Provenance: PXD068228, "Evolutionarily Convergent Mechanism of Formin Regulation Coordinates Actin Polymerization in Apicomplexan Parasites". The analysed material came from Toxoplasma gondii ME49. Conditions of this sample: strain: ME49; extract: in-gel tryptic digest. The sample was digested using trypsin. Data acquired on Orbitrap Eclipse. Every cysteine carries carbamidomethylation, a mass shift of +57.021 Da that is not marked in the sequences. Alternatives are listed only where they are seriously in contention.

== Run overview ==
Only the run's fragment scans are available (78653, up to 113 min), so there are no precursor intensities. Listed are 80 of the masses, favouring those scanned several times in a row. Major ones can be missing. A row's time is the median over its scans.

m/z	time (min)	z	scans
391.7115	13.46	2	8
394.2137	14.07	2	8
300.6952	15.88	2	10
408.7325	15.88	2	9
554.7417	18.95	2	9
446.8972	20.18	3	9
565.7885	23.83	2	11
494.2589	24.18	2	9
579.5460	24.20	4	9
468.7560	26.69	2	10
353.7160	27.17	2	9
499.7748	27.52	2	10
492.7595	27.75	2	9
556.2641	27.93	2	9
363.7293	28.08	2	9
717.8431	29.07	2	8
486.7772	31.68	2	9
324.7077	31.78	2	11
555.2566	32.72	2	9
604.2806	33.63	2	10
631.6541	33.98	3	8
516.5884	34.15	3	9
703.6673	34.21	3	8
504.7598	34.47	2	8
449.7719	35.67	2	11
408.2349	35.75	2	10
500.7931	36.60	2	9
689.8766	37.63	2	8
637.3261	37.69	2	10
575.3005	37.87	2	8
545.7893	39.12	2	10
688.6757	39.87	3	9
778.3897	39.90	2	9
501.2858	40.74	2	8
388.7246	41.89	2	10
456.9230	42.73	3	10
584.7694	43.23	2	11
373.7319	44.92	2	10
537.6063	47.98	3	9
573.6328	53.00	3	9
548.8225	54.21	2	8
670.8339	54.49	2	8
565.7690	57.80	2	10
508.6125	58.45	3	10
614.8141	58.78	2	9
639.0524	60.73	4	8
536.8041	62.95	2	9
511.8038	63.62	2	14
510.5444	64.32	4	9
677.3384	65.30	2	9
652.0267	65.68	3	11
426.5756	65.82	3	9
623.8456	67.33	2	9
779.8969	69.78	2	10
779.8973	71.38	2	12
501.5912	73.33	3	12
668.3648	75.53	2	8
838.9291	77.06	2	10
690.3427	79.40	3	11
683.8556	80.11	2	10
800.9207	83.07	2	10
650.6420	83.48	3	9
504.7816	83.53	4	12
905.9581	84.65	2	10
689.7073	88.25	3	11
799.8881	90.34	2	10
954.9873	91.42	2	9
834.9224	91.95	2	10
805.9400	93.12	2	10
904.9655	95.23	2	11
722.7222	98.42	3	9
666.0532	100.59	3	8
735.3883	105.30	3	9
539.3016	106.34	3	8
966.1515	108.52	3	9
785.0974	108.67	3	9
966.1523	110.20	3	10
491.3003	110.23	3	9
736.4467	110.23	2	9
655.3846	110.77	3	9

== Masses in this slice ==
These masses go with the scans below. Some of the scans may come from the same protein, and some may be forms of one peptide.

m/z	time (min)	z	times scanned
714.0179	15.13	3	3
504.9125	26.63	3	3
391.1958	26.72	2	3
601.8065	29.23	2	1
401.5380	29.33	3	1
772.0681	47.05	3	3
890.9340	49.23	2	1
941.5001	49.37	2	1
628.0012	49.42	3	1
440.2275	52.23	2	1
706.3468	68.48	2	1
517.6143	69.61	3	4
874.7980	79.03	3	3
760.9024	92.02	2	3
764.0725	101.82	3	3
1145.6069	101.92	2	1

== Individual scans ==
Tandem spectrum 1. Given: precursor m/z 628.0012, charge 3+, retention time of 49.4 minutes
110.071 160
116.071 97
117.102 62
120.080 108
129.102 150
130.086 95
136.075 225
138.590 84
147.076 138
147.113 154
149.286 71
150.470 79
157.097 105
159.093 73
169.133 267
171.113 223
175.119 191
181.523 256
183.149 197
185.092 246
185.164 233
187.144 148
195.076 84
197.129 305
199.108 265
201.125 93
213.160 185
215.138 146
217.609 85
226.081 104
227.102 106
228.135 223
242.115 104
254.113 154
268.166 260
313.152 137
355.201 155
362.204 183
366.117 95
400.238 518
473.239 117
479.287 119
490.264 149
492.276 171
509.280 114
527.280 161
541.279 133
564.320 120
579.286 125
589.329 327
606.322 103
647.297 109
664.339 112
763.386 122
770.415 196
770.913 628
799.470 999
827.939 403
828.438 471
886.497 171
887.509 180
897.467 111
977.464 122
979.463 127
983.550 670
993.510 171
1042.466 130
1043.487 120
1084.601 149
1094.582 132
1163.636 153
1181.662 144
Hits:
* SSPVASTAPTPSPLVQSQK (99%)
Peaks accounted for: {"y1-H2O": 129.102, "y1-NH3": 130.086, "a2": 147.076, "y1": 147.113, "b3-H2O": 254.113, "int(PVA)": 268.166, "int(SPVA)": 355.201, "y3": 362.204, "y7++": 400.238, "y4-NH3": 473.239, "y4": 490.264, "y9++": 492.276, "int(PVASTA)": 527.280, "y5": 589.329, "y7": 799.470, "y8": 886.497, "y9": 983.550, "y10": 1084.601, "y11-H2O": 1163.636, "y11": 1181.662}

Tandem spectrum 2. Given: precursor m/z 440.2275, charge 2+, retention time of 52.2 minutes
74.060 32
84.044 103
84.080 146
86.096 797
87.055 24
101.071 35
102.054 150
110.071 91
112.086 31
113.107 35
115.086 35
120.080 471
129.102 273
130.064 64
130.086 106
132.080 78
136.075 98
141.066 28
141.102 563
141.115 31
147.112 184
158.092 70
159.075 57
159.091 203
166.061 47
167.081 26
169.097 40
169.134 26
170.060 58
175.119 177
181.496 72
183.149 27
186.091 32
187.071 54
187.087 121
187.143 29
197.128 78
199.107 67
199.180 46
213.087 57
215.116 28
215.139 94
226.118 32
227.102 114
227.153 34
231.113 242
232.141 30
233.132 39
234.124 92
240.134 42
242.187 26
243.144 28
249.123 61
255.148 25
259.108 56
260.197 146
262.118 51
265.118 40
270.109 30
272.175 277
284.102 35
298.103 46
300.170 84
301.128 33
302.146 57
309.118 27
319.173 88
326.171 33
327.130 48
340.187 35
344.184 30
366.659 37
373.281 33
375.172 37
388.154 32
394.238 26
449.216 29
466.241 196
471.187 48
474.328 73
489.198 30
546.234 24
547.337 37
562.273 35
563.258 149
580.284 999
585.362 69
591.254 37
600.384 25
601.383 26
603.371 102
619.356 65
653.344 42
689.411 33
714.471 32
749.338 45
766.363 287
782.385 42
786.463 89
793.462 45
Hits:
* LWNFSGR (99%)
Peaks accounted for: {"L/I immonium": 86.096, "N immonium": 87.055, "R-NH3 immonium": 112.086, "F immonium": 120.080, "y1-NH3": 158.092, "W immonium": 159.091, "y1": 175.119, "y2-NH3": 215.116, "y2": 232.141, "int(NF-CO)": 234.124, "int(NF)": 262.118, "a2": 272.175, "b2": 300.170, "int(WN)": 301.128, "y3-NH3": 302.146, "y3": 319.173, "y6-NH3++": 375.172, "y4-NH3": 449.216, "y4": 466.241, "y5-H2O": 562.273, "y5-NH3": 563.258, "y5": 580.284, "y6-NH3": 749.338, "y6": 766.363}

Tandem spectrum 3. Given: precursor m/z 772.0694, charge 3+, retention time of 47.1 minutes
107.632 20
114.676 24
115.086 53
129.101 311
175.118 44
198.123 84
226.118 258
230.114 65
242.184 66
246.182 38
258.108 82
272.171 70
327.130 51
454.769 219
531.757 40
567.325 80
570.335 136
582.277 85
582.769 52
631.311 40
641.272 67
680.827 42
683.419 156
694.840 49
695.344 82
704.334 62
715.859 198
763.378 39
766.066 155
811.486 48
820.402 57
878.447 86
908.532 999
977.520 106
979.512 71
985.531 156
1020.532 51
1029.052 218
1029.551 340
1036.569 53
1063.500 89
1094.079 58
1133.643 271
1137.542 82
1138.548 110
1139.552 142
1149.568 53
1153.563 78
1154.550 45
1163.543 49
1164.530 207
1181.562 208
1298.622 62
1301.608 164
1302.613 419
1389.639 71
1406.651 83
Hits:
* QESPPRQEQTPQPQLGQLPR (99%)
Peaks accounted for: {"y1": 175.118, "int(PQ-CO)": 198.123, "int(PQ)": 226.118, "a2": 230.114, "b2": 258.108, "y2": 272.171, "b3-H2O": 327.130, "y8++": 454.769, "b9-H2O++": 531.757, "y10++": 567.325, "y5": 570.335, "b10-H2O++": 582.277, "b10-NH3++": 582.769, "y6": 683.419, "b6": 695.344, "precursor-H2O+++": 766.066, "y7": 811.486, "y8": 908.532, "y17++": 985.531, "y18-NH3++": 1020.532, "y18++": 1029.052, "y18++ M+1": 1029.551, "y10": 1133.643, "a10": 1153.563, "b10-H2O": 1163.543, "b10-NH3": 1164.530, "b10": 1181.562, "b12-NH3": 1389.639, "b12": 1406.651}

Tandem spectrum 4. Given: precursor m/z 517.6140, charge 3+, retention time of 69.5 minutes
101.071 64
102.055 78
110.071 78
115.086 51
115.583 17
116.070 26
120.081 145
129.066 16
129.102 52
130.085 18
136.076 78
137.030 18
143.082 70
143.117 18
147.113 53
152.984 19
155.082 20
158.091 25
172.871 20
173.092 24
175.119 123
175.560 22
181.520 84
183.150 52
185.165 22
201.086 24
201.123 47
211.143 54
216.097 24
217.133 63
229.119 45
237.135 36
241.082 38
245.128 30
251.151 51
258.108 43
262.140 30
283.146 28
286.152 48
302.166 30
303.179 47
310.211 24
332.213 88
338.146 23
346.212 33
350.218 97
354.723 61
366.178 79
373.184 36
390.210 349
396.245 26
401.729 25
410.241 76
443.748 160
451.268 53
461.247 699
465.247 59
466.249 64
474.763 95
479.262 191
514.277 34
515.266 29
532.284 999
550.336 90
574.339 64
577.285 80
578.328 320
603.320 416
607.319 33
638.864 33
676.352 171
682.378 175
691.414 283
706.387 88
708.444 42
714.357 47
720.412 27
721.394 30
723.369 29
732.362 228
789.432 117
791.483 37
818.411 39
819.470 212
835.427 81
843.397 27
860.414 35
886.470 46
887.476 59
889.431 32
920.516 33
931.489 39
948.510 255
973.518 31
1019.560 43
Hits:
* LDLHVLQEAAASQR (99%)
Peaks accounted for: {"Q immonium": 101.071, "E immonium": 102.055, "H immonium": 110.071, "int(AA-CO)": 115.086, "int(AA)": 143.082, "y1-NH3": 158.091, "int(EA-CO)": 173.092, "y1": 175.119, "int(EA)": 201.086, "a2": 201.123, "int(SQ)": 216.097, "b2": 229.119, "int(HV)": 237.135, "int(LH)": 251.151, "int(QE)": 258.108, "y2-NH3": 286.152, "y6++": 302.166, "y2": 303.179, "b6++": 346.212, "int(LHV)": 350.218, "int(DLH)": 366.178, "y3-NH3": 373.184, "y3": 390.210, "b7-NH3++": 401.729, "b7++": 410.241, "a4": 451.268, "y4": 461.247, "int(DLHV)": 465.247, "b8-NH3++": 466.249, "b8++": 474.763, "b4": 479.262, "y5-H2O": 514.277, "y5-NH3": 515.266, "y5": 532.284, "a5": 550.336, "b5": 578.328, "y6": 603.320, "b6": 691.414, "y7-H2O": 714.357, "y7": 732.362, "a7": 791.483, "b7": 819.470, "y8-NH3": 843.397, "y8": 860.414, "a8": 920.516, "b8-NH3": 931.489, "b8": 948.510, "y9": 973.518, "b9": 1019.560}

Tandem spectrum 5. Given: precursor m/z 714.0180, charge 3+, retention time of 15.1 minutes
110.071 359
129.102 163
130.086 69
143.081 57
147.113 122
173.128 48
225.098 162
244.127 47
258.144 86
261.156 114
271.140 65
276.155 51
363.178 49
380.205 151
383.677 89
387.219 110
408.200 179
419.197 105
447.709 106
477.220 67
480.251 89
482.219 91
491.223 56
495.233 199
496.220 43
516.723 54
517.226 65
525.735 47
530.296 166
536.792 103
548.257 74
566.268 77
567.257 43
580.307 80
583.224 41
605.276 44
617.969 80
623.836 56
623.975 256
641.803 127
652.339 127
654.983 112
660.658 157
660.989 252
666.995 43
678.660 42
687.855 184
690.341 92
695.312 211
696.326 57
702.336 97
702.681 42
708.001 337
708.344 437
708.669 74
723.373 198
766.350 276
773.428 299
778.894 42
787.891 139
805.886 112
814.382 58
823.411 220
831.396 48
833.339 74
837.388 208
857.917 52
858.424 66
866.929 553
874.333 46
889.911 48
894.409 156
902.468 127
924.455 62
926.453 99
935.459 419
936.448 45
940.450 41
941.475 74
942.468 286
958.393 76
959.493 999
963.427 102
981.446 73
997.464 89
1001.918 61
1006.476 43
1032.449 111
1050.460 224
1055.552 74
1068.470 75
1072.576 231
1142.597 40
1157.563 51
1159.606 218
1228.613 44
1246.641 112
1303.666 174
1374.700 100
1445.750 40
Hits:
* AAQHSAEAAGSSLGESRPATNK (99%)
Peaks accounted for: {"H immonium": 110.071, "y1-H2O": 129.102, "y1-NH3": 130.086, "b2": 143.081, "y1": 147.113, "int(HS)": 225.098, "y2-NH3": 244.127, "int(SLG)": 258.144, "y2": 261.156, "b3": 271.140, "a4": 380.205, "b8++": 383.677, "y7++": 387.219, "b4": 408.200, "b9++": 419.197, "b10++": 447.709, "b5-H2O": 477.220, "y9++": 480.251, "b11-H2O++": 482.219, "b11++": 491.223, "b5": 495.233, "b12-H2O++": 525.735, "y5": 530.296, "y10++": 536.792, "b6-H2O": 548.257, "b6": 566.268, "y11++": 580.307, "y19+++": 623.975, "y13++": 652.339, "y14++": 687.855, "y21+++": 690.341, "b7": 695.312, "precursor-NH3+++": 708.344, "y15++": 723.373, "b8": 766.350, "y7": 773.428, "y16-H2O++": 778.894, "y16++": 787.891, "b17++": 805.886, "y17++": 823.411, "b9": 837.388, "y18-H2O++": 857.917, "y18-NH3++": 858.424, "y18++": 866.929, "b10": 894.409, "y8": 902.468, "y19-H2O++": 926.453, "y19++": 935.459, "b20++": 940.450, "y9-H2O": 941.475, "y9-NH3": 942.468, "y9": 959.493, "b11-H2O": 963.427, "b11": 981.446, "b21++": 997.464, "b12-H2O": 1050.460, "y10-NH3": 1055.552, "b12": 1068.470, "y10": 1072.576, "y11-NH3": 1142.597, "y11": 1159.606, "y12": 1246.641, "y13": 1303.666, "y14": 1374.700, "y15": 1445.750}

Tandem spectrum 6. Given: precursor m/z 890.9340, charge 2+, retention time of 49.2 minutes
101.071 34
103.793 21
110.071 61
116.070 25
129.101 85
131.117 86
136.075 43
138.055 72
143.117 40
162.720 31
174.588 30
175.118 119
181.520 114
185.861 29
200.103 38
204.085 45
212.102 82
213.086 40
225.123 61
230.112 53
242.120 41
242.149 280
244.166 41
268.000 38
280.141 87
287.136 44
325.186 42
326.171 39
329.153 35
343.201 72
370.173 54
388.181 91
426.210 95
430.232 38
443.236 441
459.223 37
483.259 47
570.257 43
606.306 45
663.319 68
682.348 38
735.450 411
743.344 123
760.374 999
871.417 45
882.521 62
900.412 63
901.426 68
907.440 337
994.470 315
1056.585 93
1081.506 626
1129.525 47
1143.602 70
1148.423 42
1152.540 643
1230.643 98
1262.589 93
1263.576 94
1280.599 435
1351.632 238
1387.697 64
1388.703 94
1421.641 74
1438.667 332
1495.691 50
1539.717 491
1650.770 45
Hits:
* IQTSAQASSFPGYPNGR (99%)
Peaks accounted for: {"Q immonium": 101.071, "Y immonium": 136.075, "y1": 175.118, "int(AQ)": 200.103, "int(PN)": 212.102, "b2-NH3": 225.123, "int(QT)": 230.112, "b2": 242.149, "int(SAQ)": 287.136, "b3-H2O": 325.186, "b3-NH3": 326.171, "y3-NH3": 329.153, "b3": 343.201, "int(QTSA)": 388.181, "y4-NH3": 426.210, "b4": 430.232, "y4": 443.236, "b5-H2O": 483.259, "y6": 663.319, "b7-H2O": 682.348, "y7-NH3": 743.344, "y7": 760.374, "y8": 907.440, "y9": 994.470, "y10": 1081.506, "y11": 1152.540, "y12-H2O": 1262.589, "y12-NH3": 1263.576, "y12": 1280.599, "y13": 1351.632, "y14-NH3": 1421.641, "y14": 1438.667, "y15": 1539.717}

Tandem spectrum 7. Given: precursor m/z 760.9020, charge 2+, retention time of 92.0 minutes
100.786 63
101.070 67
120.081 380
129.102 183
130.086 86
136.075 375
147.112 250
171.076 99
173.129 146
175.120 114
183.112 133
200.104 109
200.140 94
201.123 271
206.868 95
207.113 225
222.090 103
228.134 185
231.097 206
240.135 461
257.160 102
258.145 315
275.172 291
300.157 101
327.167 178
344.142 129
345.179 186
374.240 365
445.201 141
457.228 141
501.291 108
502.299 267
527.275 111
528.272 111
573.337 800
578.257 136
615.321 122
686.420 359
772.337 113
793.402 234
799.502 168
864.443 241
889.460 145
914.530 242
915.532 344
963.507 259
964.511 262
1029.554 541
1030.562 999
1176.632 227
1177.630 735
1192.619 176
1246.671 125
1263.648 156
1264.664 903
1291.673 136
Hits:
* GSLSFDDLIAQVQK (99%)
Peaks accounted for: {"Q immonium": 101.070, "F immonium": 120.081, "y1-H2O": 129.102, "y1-NH3": 130.086, "y1": 147.112, "b3-H2O": 240.135, "y2-H2O": 257.160, "b3": 258.145, "y2": 275.172, "b4-H2O": 327.167, "b4": 345.179, "y3": 374.240, "int(DDLI)": 457.228, "y4": 502.299, "y5": 573.337, "y6": 686.420, "y7": 799.502, "y8": 914.530, "y9": 1029.554, "y10": 1176.632, "y11": 1263.648}

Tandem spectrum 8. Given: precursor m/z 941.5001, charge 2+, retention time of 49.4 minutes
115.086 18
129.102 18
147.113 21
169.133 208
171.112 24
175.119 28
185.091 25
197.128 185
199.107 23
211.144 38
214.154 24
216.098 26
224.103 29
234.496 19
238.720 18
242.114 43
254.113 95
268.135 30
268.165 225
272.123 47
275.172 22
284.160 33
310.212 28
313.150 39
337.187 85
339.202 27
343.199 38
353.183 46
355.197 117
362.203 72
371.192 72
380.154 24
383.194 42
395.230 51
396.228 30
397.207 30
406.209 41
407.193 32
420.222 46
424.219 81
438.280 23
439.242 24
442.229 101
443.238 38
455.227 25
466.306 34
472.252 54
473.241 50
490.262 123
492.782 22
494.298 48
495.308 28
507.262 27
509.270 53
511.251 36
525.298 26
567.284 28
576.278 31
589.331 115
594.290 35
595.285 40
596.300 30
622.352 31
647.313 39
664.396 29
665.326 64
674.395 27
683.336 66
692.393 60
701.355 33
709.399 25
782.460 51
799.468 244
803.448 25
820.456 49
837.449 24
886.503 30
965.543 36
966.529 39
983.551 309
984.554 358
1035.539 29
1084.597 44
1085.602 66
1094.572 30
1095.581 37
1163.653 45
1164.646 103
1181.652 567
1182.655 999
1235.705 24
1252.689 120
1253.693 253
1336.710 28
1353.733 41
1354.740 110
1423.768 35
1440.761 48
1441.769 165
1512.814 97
The same neutral mass as scan 1, at another charge and at about the same time. Recurring here: scan 1's y3, y4, y5, y7, y8, y9, y10 and y11.
Hits:
* SSPVASTAPTPSPLVQSQK (99%)
Peaks accounted for: {"y1-H2O": 129.102, "y1": 147.113, "b3-H2O": 254.113, "int(PVA)": 268.165, "b3": 272.123, "y2": 275.172, "int(SPV)": 284.160, "int(PLV)": 310.212, "a4": 343.199, "b4-H2O": 353.183, "int(SPVA)": 355.197, "y3": 362.203, "b4": 371.192, "int(PTPS)": 383.194, "int(PSPL)": 395.230, "b5-H2O": 424.219, "b5": 442.229, "y4-H2O": 472.252, "y4-NH3": 473.241, "y4": 490.262, "int(PSPLV)": 494.298, "b6-H2O": 511.251, "y5": 589.331, "int(PSPLVQ)": 622.352, "b8-H2O": 683.336, "b8": 701.355, "y7": 799.468, "y8": 886.503, "y9-H2O": 965.543, "y9-NH3": 966.529, "y9": 983.551, "y9 M+1": 984.554, "y10": 1084.597, "y11-H2O": 1163.653, "y11": 1181.652, "y12": 1252.689, "y13-NH3": 1336.710, "y13": 1353.733, "y14": 1440.761}

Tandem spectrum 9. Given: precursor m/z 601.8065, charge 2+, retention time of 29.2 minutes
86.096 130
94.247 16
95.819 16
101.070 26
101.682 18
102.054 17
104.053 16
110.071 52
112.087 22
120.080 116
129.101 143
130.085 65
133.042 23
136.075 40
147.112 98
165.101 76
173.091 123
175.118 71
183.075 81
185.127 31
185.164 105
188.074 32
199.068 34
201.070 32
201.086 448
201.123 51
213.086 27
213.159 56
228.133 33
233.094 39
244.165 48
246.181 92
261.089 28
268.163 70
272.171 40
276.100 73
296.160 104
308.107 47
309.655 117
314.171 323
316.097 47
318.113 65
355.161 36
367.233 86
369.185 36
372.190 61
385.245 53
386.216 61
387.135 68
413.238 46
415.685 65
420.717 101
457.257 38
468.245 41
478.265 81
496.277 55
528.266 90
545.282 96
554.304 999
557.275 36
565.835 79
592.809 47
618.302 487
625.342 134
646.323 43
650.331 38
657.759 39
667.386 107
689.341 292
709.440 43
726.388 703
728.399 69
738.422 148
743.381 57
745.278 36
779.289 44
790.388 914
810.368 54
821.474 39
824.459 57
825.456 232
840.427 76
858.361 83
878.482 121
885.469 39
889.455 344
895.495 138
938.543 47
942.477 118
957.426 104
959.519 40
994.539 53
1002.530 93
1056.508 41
Hits:
* FCADHNLVVK (90%)
Peaks accounted for: {"L/I immonium": 86.096, "H immonium": 110.071, "F immonium": 120.080, "y1-H2O": 129.101, "y1-NH3": 130.085, "C(cam) immonium": 133.042, "y1": 147.112, "y2": 246.181, "b2": 308.107, "y9++": 528.266, "precursor-H2O++": 592.809, "y6": 709.440, "b6": 745.278, "y7": 824.459, "b7": 858.361, "y8-NH3": 878.482, "y8": 895.495, "b8": 957.426, "b9": 1056.508}
Likely interfering peptide: MEGM(+15.99)ALPAPNR, 2+, precursor 601.79. Ions: y1 175.118, b2 261.089, b3 318.113, y3 386.216, y5 554.304, y6 667.386, y7 738.422, y9 942.477

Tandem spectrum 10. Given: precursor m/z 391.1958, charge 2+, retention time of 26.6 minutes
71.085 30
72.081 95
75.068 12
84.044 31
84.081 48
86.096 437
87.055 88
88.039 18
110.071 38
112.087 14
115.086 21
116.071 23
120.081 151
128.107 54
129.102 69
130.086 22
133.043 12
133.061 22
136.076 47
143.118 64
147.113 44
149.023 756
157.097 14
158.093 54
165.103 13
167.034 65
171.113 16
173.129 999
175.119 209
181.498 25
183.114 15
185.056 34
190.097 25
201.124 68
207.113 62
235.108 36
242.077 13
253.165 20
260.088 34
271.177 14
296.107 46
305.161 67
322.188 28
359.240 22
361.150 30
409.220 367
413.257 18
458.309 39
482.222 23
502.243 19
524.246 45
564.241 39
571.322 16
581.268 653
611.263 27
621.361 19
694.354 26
Hits:
* SLGDSFR (99%)
Peaks accounted for: {"L/I immonium": 86.096, "D immonium": 88.039, "R-NH3 immonium": 112.087, "F immonium": 120.081, "int(LG-CO)": 143.118, "y1-NH3": 158.093, "int(LG)": 171.113, "a2": 173.129, "y1": 175.119, "b2-H2O": 183.114, "b2": 201.124, "int(SF-CO)": 207.113, "int(SF)": 235.108, "int(GDS-H2O)": 242.077, "int(GDS)": 260.088, "y2-NH3": 305.161, "y2": 322.188, "y3": 409.220, "y4": 524.246, "y5-NH3": 564.241, "y5": 581.268, "y6": 694.354}

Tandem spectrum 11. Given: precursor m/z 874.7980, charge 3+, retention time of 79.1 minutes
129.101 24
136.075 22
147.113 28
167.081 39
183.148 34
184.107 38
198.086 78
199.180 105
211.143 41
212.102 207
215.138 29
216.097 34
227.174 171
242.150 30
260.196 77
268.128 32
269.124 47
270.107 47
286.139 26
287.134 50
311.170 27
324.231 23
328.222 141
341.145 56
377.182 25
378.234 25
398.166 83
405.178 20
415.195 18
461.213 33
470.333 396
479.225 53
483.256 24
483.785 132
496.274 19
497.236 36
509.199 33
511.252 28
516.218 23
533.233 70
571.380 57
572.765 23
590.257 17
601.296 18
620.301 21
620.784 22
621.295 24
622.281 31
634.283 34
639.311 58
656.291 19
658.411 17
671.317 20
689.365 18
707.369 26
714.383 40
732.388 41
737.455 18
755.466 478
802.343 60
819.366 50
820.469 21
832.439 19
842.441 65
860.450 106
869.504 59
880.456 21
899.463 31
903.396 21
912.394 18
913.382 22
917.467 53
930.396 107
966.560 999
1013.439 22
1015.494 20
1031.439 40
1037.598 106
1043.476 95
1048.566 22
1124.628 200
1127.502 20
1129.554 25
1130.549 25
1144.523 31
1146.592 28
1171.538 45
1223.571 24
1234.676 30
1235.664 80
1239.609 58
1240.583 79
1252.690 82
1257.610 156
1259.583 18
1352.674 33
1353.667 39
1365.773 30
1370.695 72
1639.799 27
Hits:
* LLTPSGYQGPDQIQSAPNPSTPIIK (99%)
Peaks accounted for: {"y1-H2O": 129.101, "Y immonium": 136.075, "y1": 147.113, "int(PI-CO)": 183.148, "int(PN-CO)": 184.107, "int(QS-H2O)": 198.086, "a2": 199.180, "int(PI)": 211.143, "int(PN)": 212.102, "int(LT)": 215.138, "int(QS)": 216.097, "b2": 227.174, "int(QI)": 242.150, "y2": 260.196, "int(TPS-H2O)": 268.128, "int(QSA-H2O)": 269.124, "int(GPD)": 270.107, "int(TPS)": 286.139, "int(QSA)": 287.134, "b3": 328.222, "int(PDQ)": 341.145, "y7++": 378.234, "int(QGPD)": 398.166, "int(PSGY)": 405.178, "y4": 470.333, "y9++": 483.785, "int(PSTPI)": 496.274, "int(PNPST)": 497.236, "int(PSGYQ)": 533.233, "y5": 571.380, "int(PSGYQG)": 590.257, "y6": 658.411, "b7-H2O": 714.383, "b7": 732.388, "y7-H2O": 737.455, "y7": 755.466, "b8-H2O": 842.441, "b8": 860.450, "y8": 869.504, "b9-H2O": 899.463, "b9": 917.467, "y9": 966.560, "y10": 1037.598, "y11": 1124.628, "b11": 1129.554, "b11 M+1": 1130.549, "y12-H2O": 1234.676, "y12-NH3": 1235.664, "b12-H2O": 1239.609, "b12-NH3": 1240.583, "y12": 1252.690, "b12": 1257.610, "b13-H2O": 1352.674, "b13-NH3": 1353.667, "y13": 1365.773, "b13": 1370.695, "b16-NH3": 1639.799}

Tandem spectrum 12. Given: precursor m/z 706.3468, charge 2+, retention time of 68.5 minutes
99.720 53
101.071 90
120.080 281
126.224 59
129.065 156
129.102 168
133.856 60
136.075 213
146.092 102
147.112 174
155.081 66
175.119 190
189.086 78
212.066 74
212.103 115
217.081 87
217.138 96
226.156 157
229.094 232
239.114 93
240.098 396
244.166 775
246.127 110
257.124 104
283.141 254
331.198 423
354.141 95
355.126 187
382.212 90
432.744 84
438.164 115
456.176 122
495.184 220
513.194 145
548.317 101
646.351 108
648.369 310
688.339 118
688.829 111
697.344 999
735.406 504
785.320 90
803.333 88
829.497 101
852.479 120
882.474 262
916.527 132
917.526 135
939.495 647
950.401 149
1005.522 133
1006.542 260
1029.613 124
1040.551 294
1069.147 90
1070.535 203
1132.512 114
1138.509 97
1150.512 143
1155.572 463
Hits:
* QQDTGFSGFLSPK (99%)
Peaks accounted for: {"a1": 101.071, "F immonium": 120.080, "y1-H2O": 129.102, "y1": 147.112, "int(DT-CO)": 189.086, "int(DT)": 217.081, "y2-H2O": 226.156, "b2-H2O": 239.114, "b2-NH3": 240.098, "y2": 244.166, "b2": 257.124, "y3": 331.198, "b3-H2O": 354.141, "b3-NH3": 355.126, "b4-NH3": 456.176, "b5-NH3": 513.194, "y6": 648.369, "precursor-H2O++": 697.344, "y7": 735.406, "b8-H2O": 803.333, "y8": 882.474, "y9": 939.495, "b9-H2O": 950.401, "y10": 1040.551, "b11-H2O": 1150.512, "y11": 1155.572}

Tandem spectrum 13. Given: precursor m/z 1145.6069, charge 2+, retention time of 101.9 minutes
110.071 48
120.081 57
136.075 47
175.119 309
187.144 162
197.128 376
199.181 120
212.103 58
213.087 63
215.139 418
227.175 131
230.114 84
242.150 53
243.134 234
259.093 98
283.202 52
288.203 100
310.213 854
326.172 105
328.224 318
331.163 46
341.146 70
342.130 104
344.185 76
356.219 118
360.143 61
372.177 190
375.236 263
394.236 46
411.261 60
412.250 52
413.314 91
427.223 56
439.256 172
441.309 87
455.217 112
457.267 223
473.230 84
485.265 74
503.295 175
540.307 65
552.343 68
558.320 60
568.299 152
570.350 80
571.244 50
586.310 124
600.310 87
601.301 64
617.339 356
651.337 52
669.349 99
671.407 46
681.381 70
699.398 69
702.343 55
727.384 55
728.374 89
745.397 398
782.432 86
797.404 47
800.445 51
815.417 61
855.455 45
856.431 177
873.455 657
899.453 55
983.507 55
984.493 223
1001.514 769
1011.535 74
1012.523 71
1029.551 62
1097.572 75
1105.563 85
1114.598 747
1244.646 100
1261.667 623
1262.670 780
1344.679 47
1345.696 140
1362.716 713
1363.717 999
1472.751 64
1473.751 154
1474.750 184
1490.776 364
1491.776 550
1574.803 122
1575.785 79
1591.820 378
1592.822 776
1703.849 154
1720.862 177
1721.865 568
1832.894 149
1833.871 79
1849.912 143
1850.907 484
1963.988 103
Hits:
* ITLLEETQTFLQQQNQSLR (99%)
Peaks accounted for: {"F immonium": 120.081, "y1": 175.119, "a2": 187.144, "b2-H2O": 197.128, "int(LL-CO)": 199.181, "int(TQ-H2O)": 212.103, "b2": 215.139, "int(LL)": 227.175, "int(TQ)": 230.114, "int(LQ)": 242.150, "int(LE)": 243.134, "int(EE)": 259.093, "y2": 288.203, "b3-H2O": 310.213, "b3": 328.224, "int(TQT)": 331.163, "int(EET-H2O)": 342.130, "int(LLE)": 356.219, "int(EET)": 360.143, "int(LEE)": 372.177, "y3": 375.236, "a4": 413.314, "b4": 441.309, "int(TLLE)": 457.267, "int(LLEE)": 485.265, "y4": 503.295, "b5-H2O": 552.343, "b5": 570.350, "y5-NH3": 600.310, "y5": 617.339, "b6-H2O": 681.381, "b6": 699.398, "y6-H2O": 727.384, "y6-NH3": 728.374, "y6": 745.397, "b7-H2O": 782.432, "b7": 800.445, "y7-NH3": 856.431, "y7": 873.455, "y8-H2O": 983.507, "y8-NH3": 984.493, "y8": 1001.514, "b9-H2O": 1011.535, "b9-NH3": 1012.523, "b9": 1029.551, "y9-NH3": 1097.572, "y9": 1114.598, "y10-NH3": 1244.646, "y10": 1261.667, "y10 M+1": 1262.670, "y11-NH3": 1345.696, "y11": 1362.716, "y11 M+1": 1363.717, "y12-H2O": 1472.751, "y12-NH3": 1473.751, "y12-NH3 M+1": 1474.750, "y12": 1490.776, "y12 M+1": 1491.776, "y13-NH3": 1574.803, "y13": 1591.820, "y14-NH3": 1703.849, "y14": 1720.862, "y15-NH3": 1832.894, "y15": 1849.912}

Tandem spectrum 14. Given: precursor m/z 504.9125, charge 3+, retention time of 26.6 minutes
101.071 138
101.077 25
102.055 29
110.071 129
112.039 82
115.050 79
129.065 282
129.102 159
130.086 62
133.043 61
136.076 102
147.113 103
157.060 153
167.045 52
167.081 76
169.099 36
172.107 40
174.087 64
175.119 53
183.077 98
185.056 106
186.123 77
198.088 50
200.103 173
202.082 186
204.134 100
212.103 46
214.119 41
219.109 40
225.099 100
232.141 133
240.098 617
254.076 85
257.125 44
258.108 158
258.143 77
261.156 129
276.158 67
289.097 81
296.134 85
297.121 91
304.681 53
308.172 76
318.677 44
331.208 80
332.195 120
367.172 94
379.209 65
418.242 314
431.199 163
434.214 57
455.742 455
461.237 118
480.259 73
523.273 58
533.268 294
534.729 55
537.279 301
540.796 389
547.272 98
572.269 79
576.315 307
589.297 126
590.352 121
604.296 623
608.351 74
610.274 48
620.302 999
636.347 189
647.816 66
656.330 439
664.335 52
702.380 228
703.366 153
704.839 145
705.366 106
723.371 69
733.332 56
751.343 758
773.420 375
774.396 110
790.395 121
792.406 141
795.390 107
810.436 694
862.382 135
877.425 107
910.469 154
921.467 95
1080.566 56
Hits:
* SNCAGLHALQEAGGK (99%)
Peaks accounted for: {"Q immonium": 101.071, "E immonium": 102.055, "H immonium": 110.071, "y1-H2O": 129.102, "y1-NH3": 130.086, "C(cam) immonium": 133.043, "y1": 147.113, "a2": 174.087, "b2-NH3": 185.056, "y2-H2O": 186.123, "b2": 202.082, "y2": 204.134, "int(EAG-H2O)": 240.098, "int(EAG)": 258.108, "y3": 261.156, "int(CAG)": 289.097, "int(GLH)": 308.172, "y4": 332.195, "int(AGLH)": 379.209, "y9++": 455.742, "y5": 461.237, "y11++": 540.796, "y6-NH3": 572.269, "y12++": 576.315, "y6": 589.297, "y13-NH3++": 647.816, "y13++": 656.330, "y7": 702.380, "y14-NH3++": 704.839, "y8": 773.420, "y9": 910.469}

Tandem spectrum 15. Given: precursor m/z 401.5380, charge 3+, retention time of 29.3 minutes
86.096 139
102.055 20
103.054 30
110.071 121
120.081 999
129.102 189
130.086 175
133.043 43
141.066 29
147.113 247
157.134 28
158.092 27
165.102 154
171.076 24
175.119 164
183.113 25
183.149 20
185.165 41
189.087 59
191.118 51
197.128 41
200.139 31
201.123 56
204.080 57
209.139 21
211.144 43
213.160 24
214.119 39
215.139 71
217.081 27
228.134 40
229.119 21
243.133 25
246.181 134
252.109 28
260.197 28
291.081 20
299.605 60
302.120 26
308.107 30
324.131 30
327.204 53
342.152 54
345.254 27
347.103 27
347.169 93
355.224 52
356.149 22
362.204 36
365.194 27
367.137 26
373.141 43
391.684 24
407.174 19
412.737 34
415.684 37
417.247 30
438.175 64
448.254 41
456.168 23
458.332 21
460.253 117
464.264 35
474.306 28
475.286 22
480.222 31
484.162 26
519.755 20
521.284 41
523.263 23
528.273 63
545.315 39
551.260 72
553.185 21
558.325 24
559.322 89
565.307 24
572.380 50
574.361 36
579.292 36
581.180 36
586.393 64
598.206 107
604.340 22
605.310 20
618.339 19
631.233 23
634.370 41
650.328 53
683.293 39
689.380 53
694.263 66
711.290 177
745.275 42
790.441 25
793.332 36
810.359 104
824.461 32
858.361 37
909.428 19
Same neutral mass as scan 9, in a different charge state and at about the same time. Recurring here: that scan's b2, b6, b7, y1, y2, y7 and y9++.
Hits:
* FCADHNLVVK (99%)
Peaks accounted for: {"L/I immonium": 86.096, "H immonium": 110.071, "F immonium": 120.081, "y1-H2O": 129.102, "y1-NH3": 130.086, "C(cam) immonium": 133.043, "y1": 147.113, "y2": 246.181, "b2": 308.107, "int(ADH)": 324.131, "int(NLV)": 327.204, "y3": 345.254, "int(CAD)": 347.103, "y6++": 355.224, "int(HNL)": 365.194, "int(DHN)": 367.137, "b6++": 373.141, "y7++": 412.737, "int(ADHN)": 438.175, "y8++": 448.254, "y4": 458.332, "int(HNLV)": 464.264, "int(DHNL)": 480.222, "int(CADH)": 484.162, "y9-NH3++": 519.755, "y9++": 528.273, "y5": 572.380, "b5": 631.233, "b6": 745.275, "y7": 824.461, "b7": 858.361}

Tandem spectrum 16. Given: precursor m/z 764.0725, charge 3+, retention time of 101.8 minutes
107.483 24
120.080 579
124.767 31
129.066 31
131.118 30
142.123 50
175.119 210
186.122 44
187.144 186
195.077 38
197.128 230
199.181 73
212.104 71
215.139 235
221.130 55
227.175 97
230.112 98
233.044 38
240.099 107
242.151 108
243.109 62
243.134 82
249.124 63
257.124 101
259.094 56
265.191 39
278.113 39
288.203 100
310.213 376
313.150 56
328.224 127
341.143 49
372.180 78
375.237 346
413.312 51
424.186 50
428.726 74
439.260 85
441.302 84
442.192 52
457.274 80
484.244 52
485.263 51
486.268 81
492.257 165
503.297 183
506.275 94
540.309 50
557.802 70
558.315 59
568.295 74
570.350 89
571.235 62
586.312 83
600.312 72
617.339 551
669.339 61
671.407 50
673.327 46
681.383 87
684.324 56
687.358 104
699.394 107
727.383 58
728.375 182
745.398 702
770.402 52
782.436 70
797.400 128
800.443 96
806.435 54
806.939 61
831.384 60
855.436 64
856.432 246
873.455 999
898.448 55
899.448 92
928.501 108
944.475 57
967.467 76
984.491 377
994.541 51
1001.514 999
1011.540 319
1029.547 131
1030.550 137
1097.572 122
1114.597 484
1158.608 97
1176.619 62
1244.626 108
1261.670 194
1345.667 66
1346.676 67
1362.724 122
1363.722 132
Same neutral mass as scan 13, at another charge and at about the same time. Recurring here: scan 13's y4, y5, y6, y7, y8, y9, y10 and y11.
Hits:
* ITLLEETQTFLQQQNQSLR (99%)
Peaks accounted for: {"F immonium": 120.080, "y1": 175.119, "a2": 187.144, "b2-H2O": 197.128, "int(LL-CO)": 199.181, "int(TQ-H2O)": 212.104, "b2": 215.139, "int(TF-CO)": 221.130, "int(LL)": 227.175, "int(TQ)": 230.112, "int(LQ)": 242.151, "int(QN)": 243.109, "int(LE)": 243.134, "int(TF)": 249.124, "int(QQ)": 257.124, "int(EE)": 259.094, "y2": 288.203, "b3-H2O": 310.213, "b3": 328.224, "int(LEE)": 372.180, "y3": 375.237, "int(LLEE)": 485.263, "y4-NH3": 486.268, "y8-H2O++": 492.257, "y4": 503.297, "y9++": 557.802, "b5": 570.350, "y5-NH3": 600.312, "y5": 617.339, "b6-H2O": 681.383, "b6": 699.394, "y6-H2O": 727.383, "y6-NH3": 728.375, "y6": 745.398, "b7-H2O": 782.436, "b7": 800.443, "y7-H2O": 855.436, "y7-NH3": 856.432, "y7": 873.455, "b8": 928.501, "y8-NH3": 984.491, "y8": 1001.514, "b9-H2O": 1011.540, "b9": 1029.547, "b9 M+1": 1030.550, "y9-NH3": 1097.572, "y9": 1114.597, "b10-H2O": 1158.608, "b10": 1176.619, "y10": 1261.670, "y11": 1362.724, "y11 M+1": 1363.722}

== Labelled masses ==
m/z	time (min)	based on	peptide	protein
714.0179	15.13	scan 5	AAQHSAEAAGSSLGESRPATNK	KH domain protein (S8GMW2)
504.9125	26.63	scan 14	SNCAGLHALQEAGGK	KH domain protein (S8GMW2)
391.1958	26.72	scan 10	SLGDSFR	KH domain protein (S8GMW2)
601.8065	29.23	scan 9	FCADHNLVVK	KH domain protein (S8GMW2)
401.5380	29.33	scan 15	FCADHNLVVK	KH domain protein (S8GMW2)
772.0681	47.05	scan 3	QESPPRQEQTPQPQLGQLPR	KH domain protein (S8GMW2)
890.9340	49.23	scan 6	IQTSAQASSFPGYPNGR	KH domain protein (S8GMW2)
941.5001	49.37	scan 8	SSPVASTAPTPSPLVQSQK	KH domain protein (S8GMW2)
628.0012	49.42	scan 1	SSPVASTAPTPSPLVQSQK	KH domain protein (S8GMW2)
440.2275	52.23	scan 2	LWNFSGR	KH domain protein (S8GMW2)
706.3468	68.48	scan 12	QQDTGFSGFLSPK	KH domain protein (S8GMW2)
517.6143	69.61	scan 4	LDLHVLQEAAASQR	KH domain protein (S8GMW2)
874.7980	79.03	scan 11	LLTPSGYQGPDQIQSAPNPSTPIIK	KH domain protein (S8GMW2)
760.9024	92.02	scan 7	GSLSFDDLIAQVQK	KH domain protein (S8GMW2)
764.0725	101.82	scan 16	ITLLEETQTFLQQQNQSLR	KH domain protein (S8GMW2)
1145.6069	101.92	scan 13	ITLLEETQTFLQQQNQSLR	KH domain protein (S8GMW2)

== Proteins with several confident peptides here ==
- Scans 1, 2, 3, 4, 5, 6, 7, 8, 9, 10, 11, 12, 13, 14, 15 and 16: 13 peptides of KH domain protein (TGME49_280370, S8GMW2). These scans cover residues 4-16, 50-68, 95-121, 171-191, 274-287, 355-395, 401-425, 454-463, 483-499 and 552-566 of its 665 residues.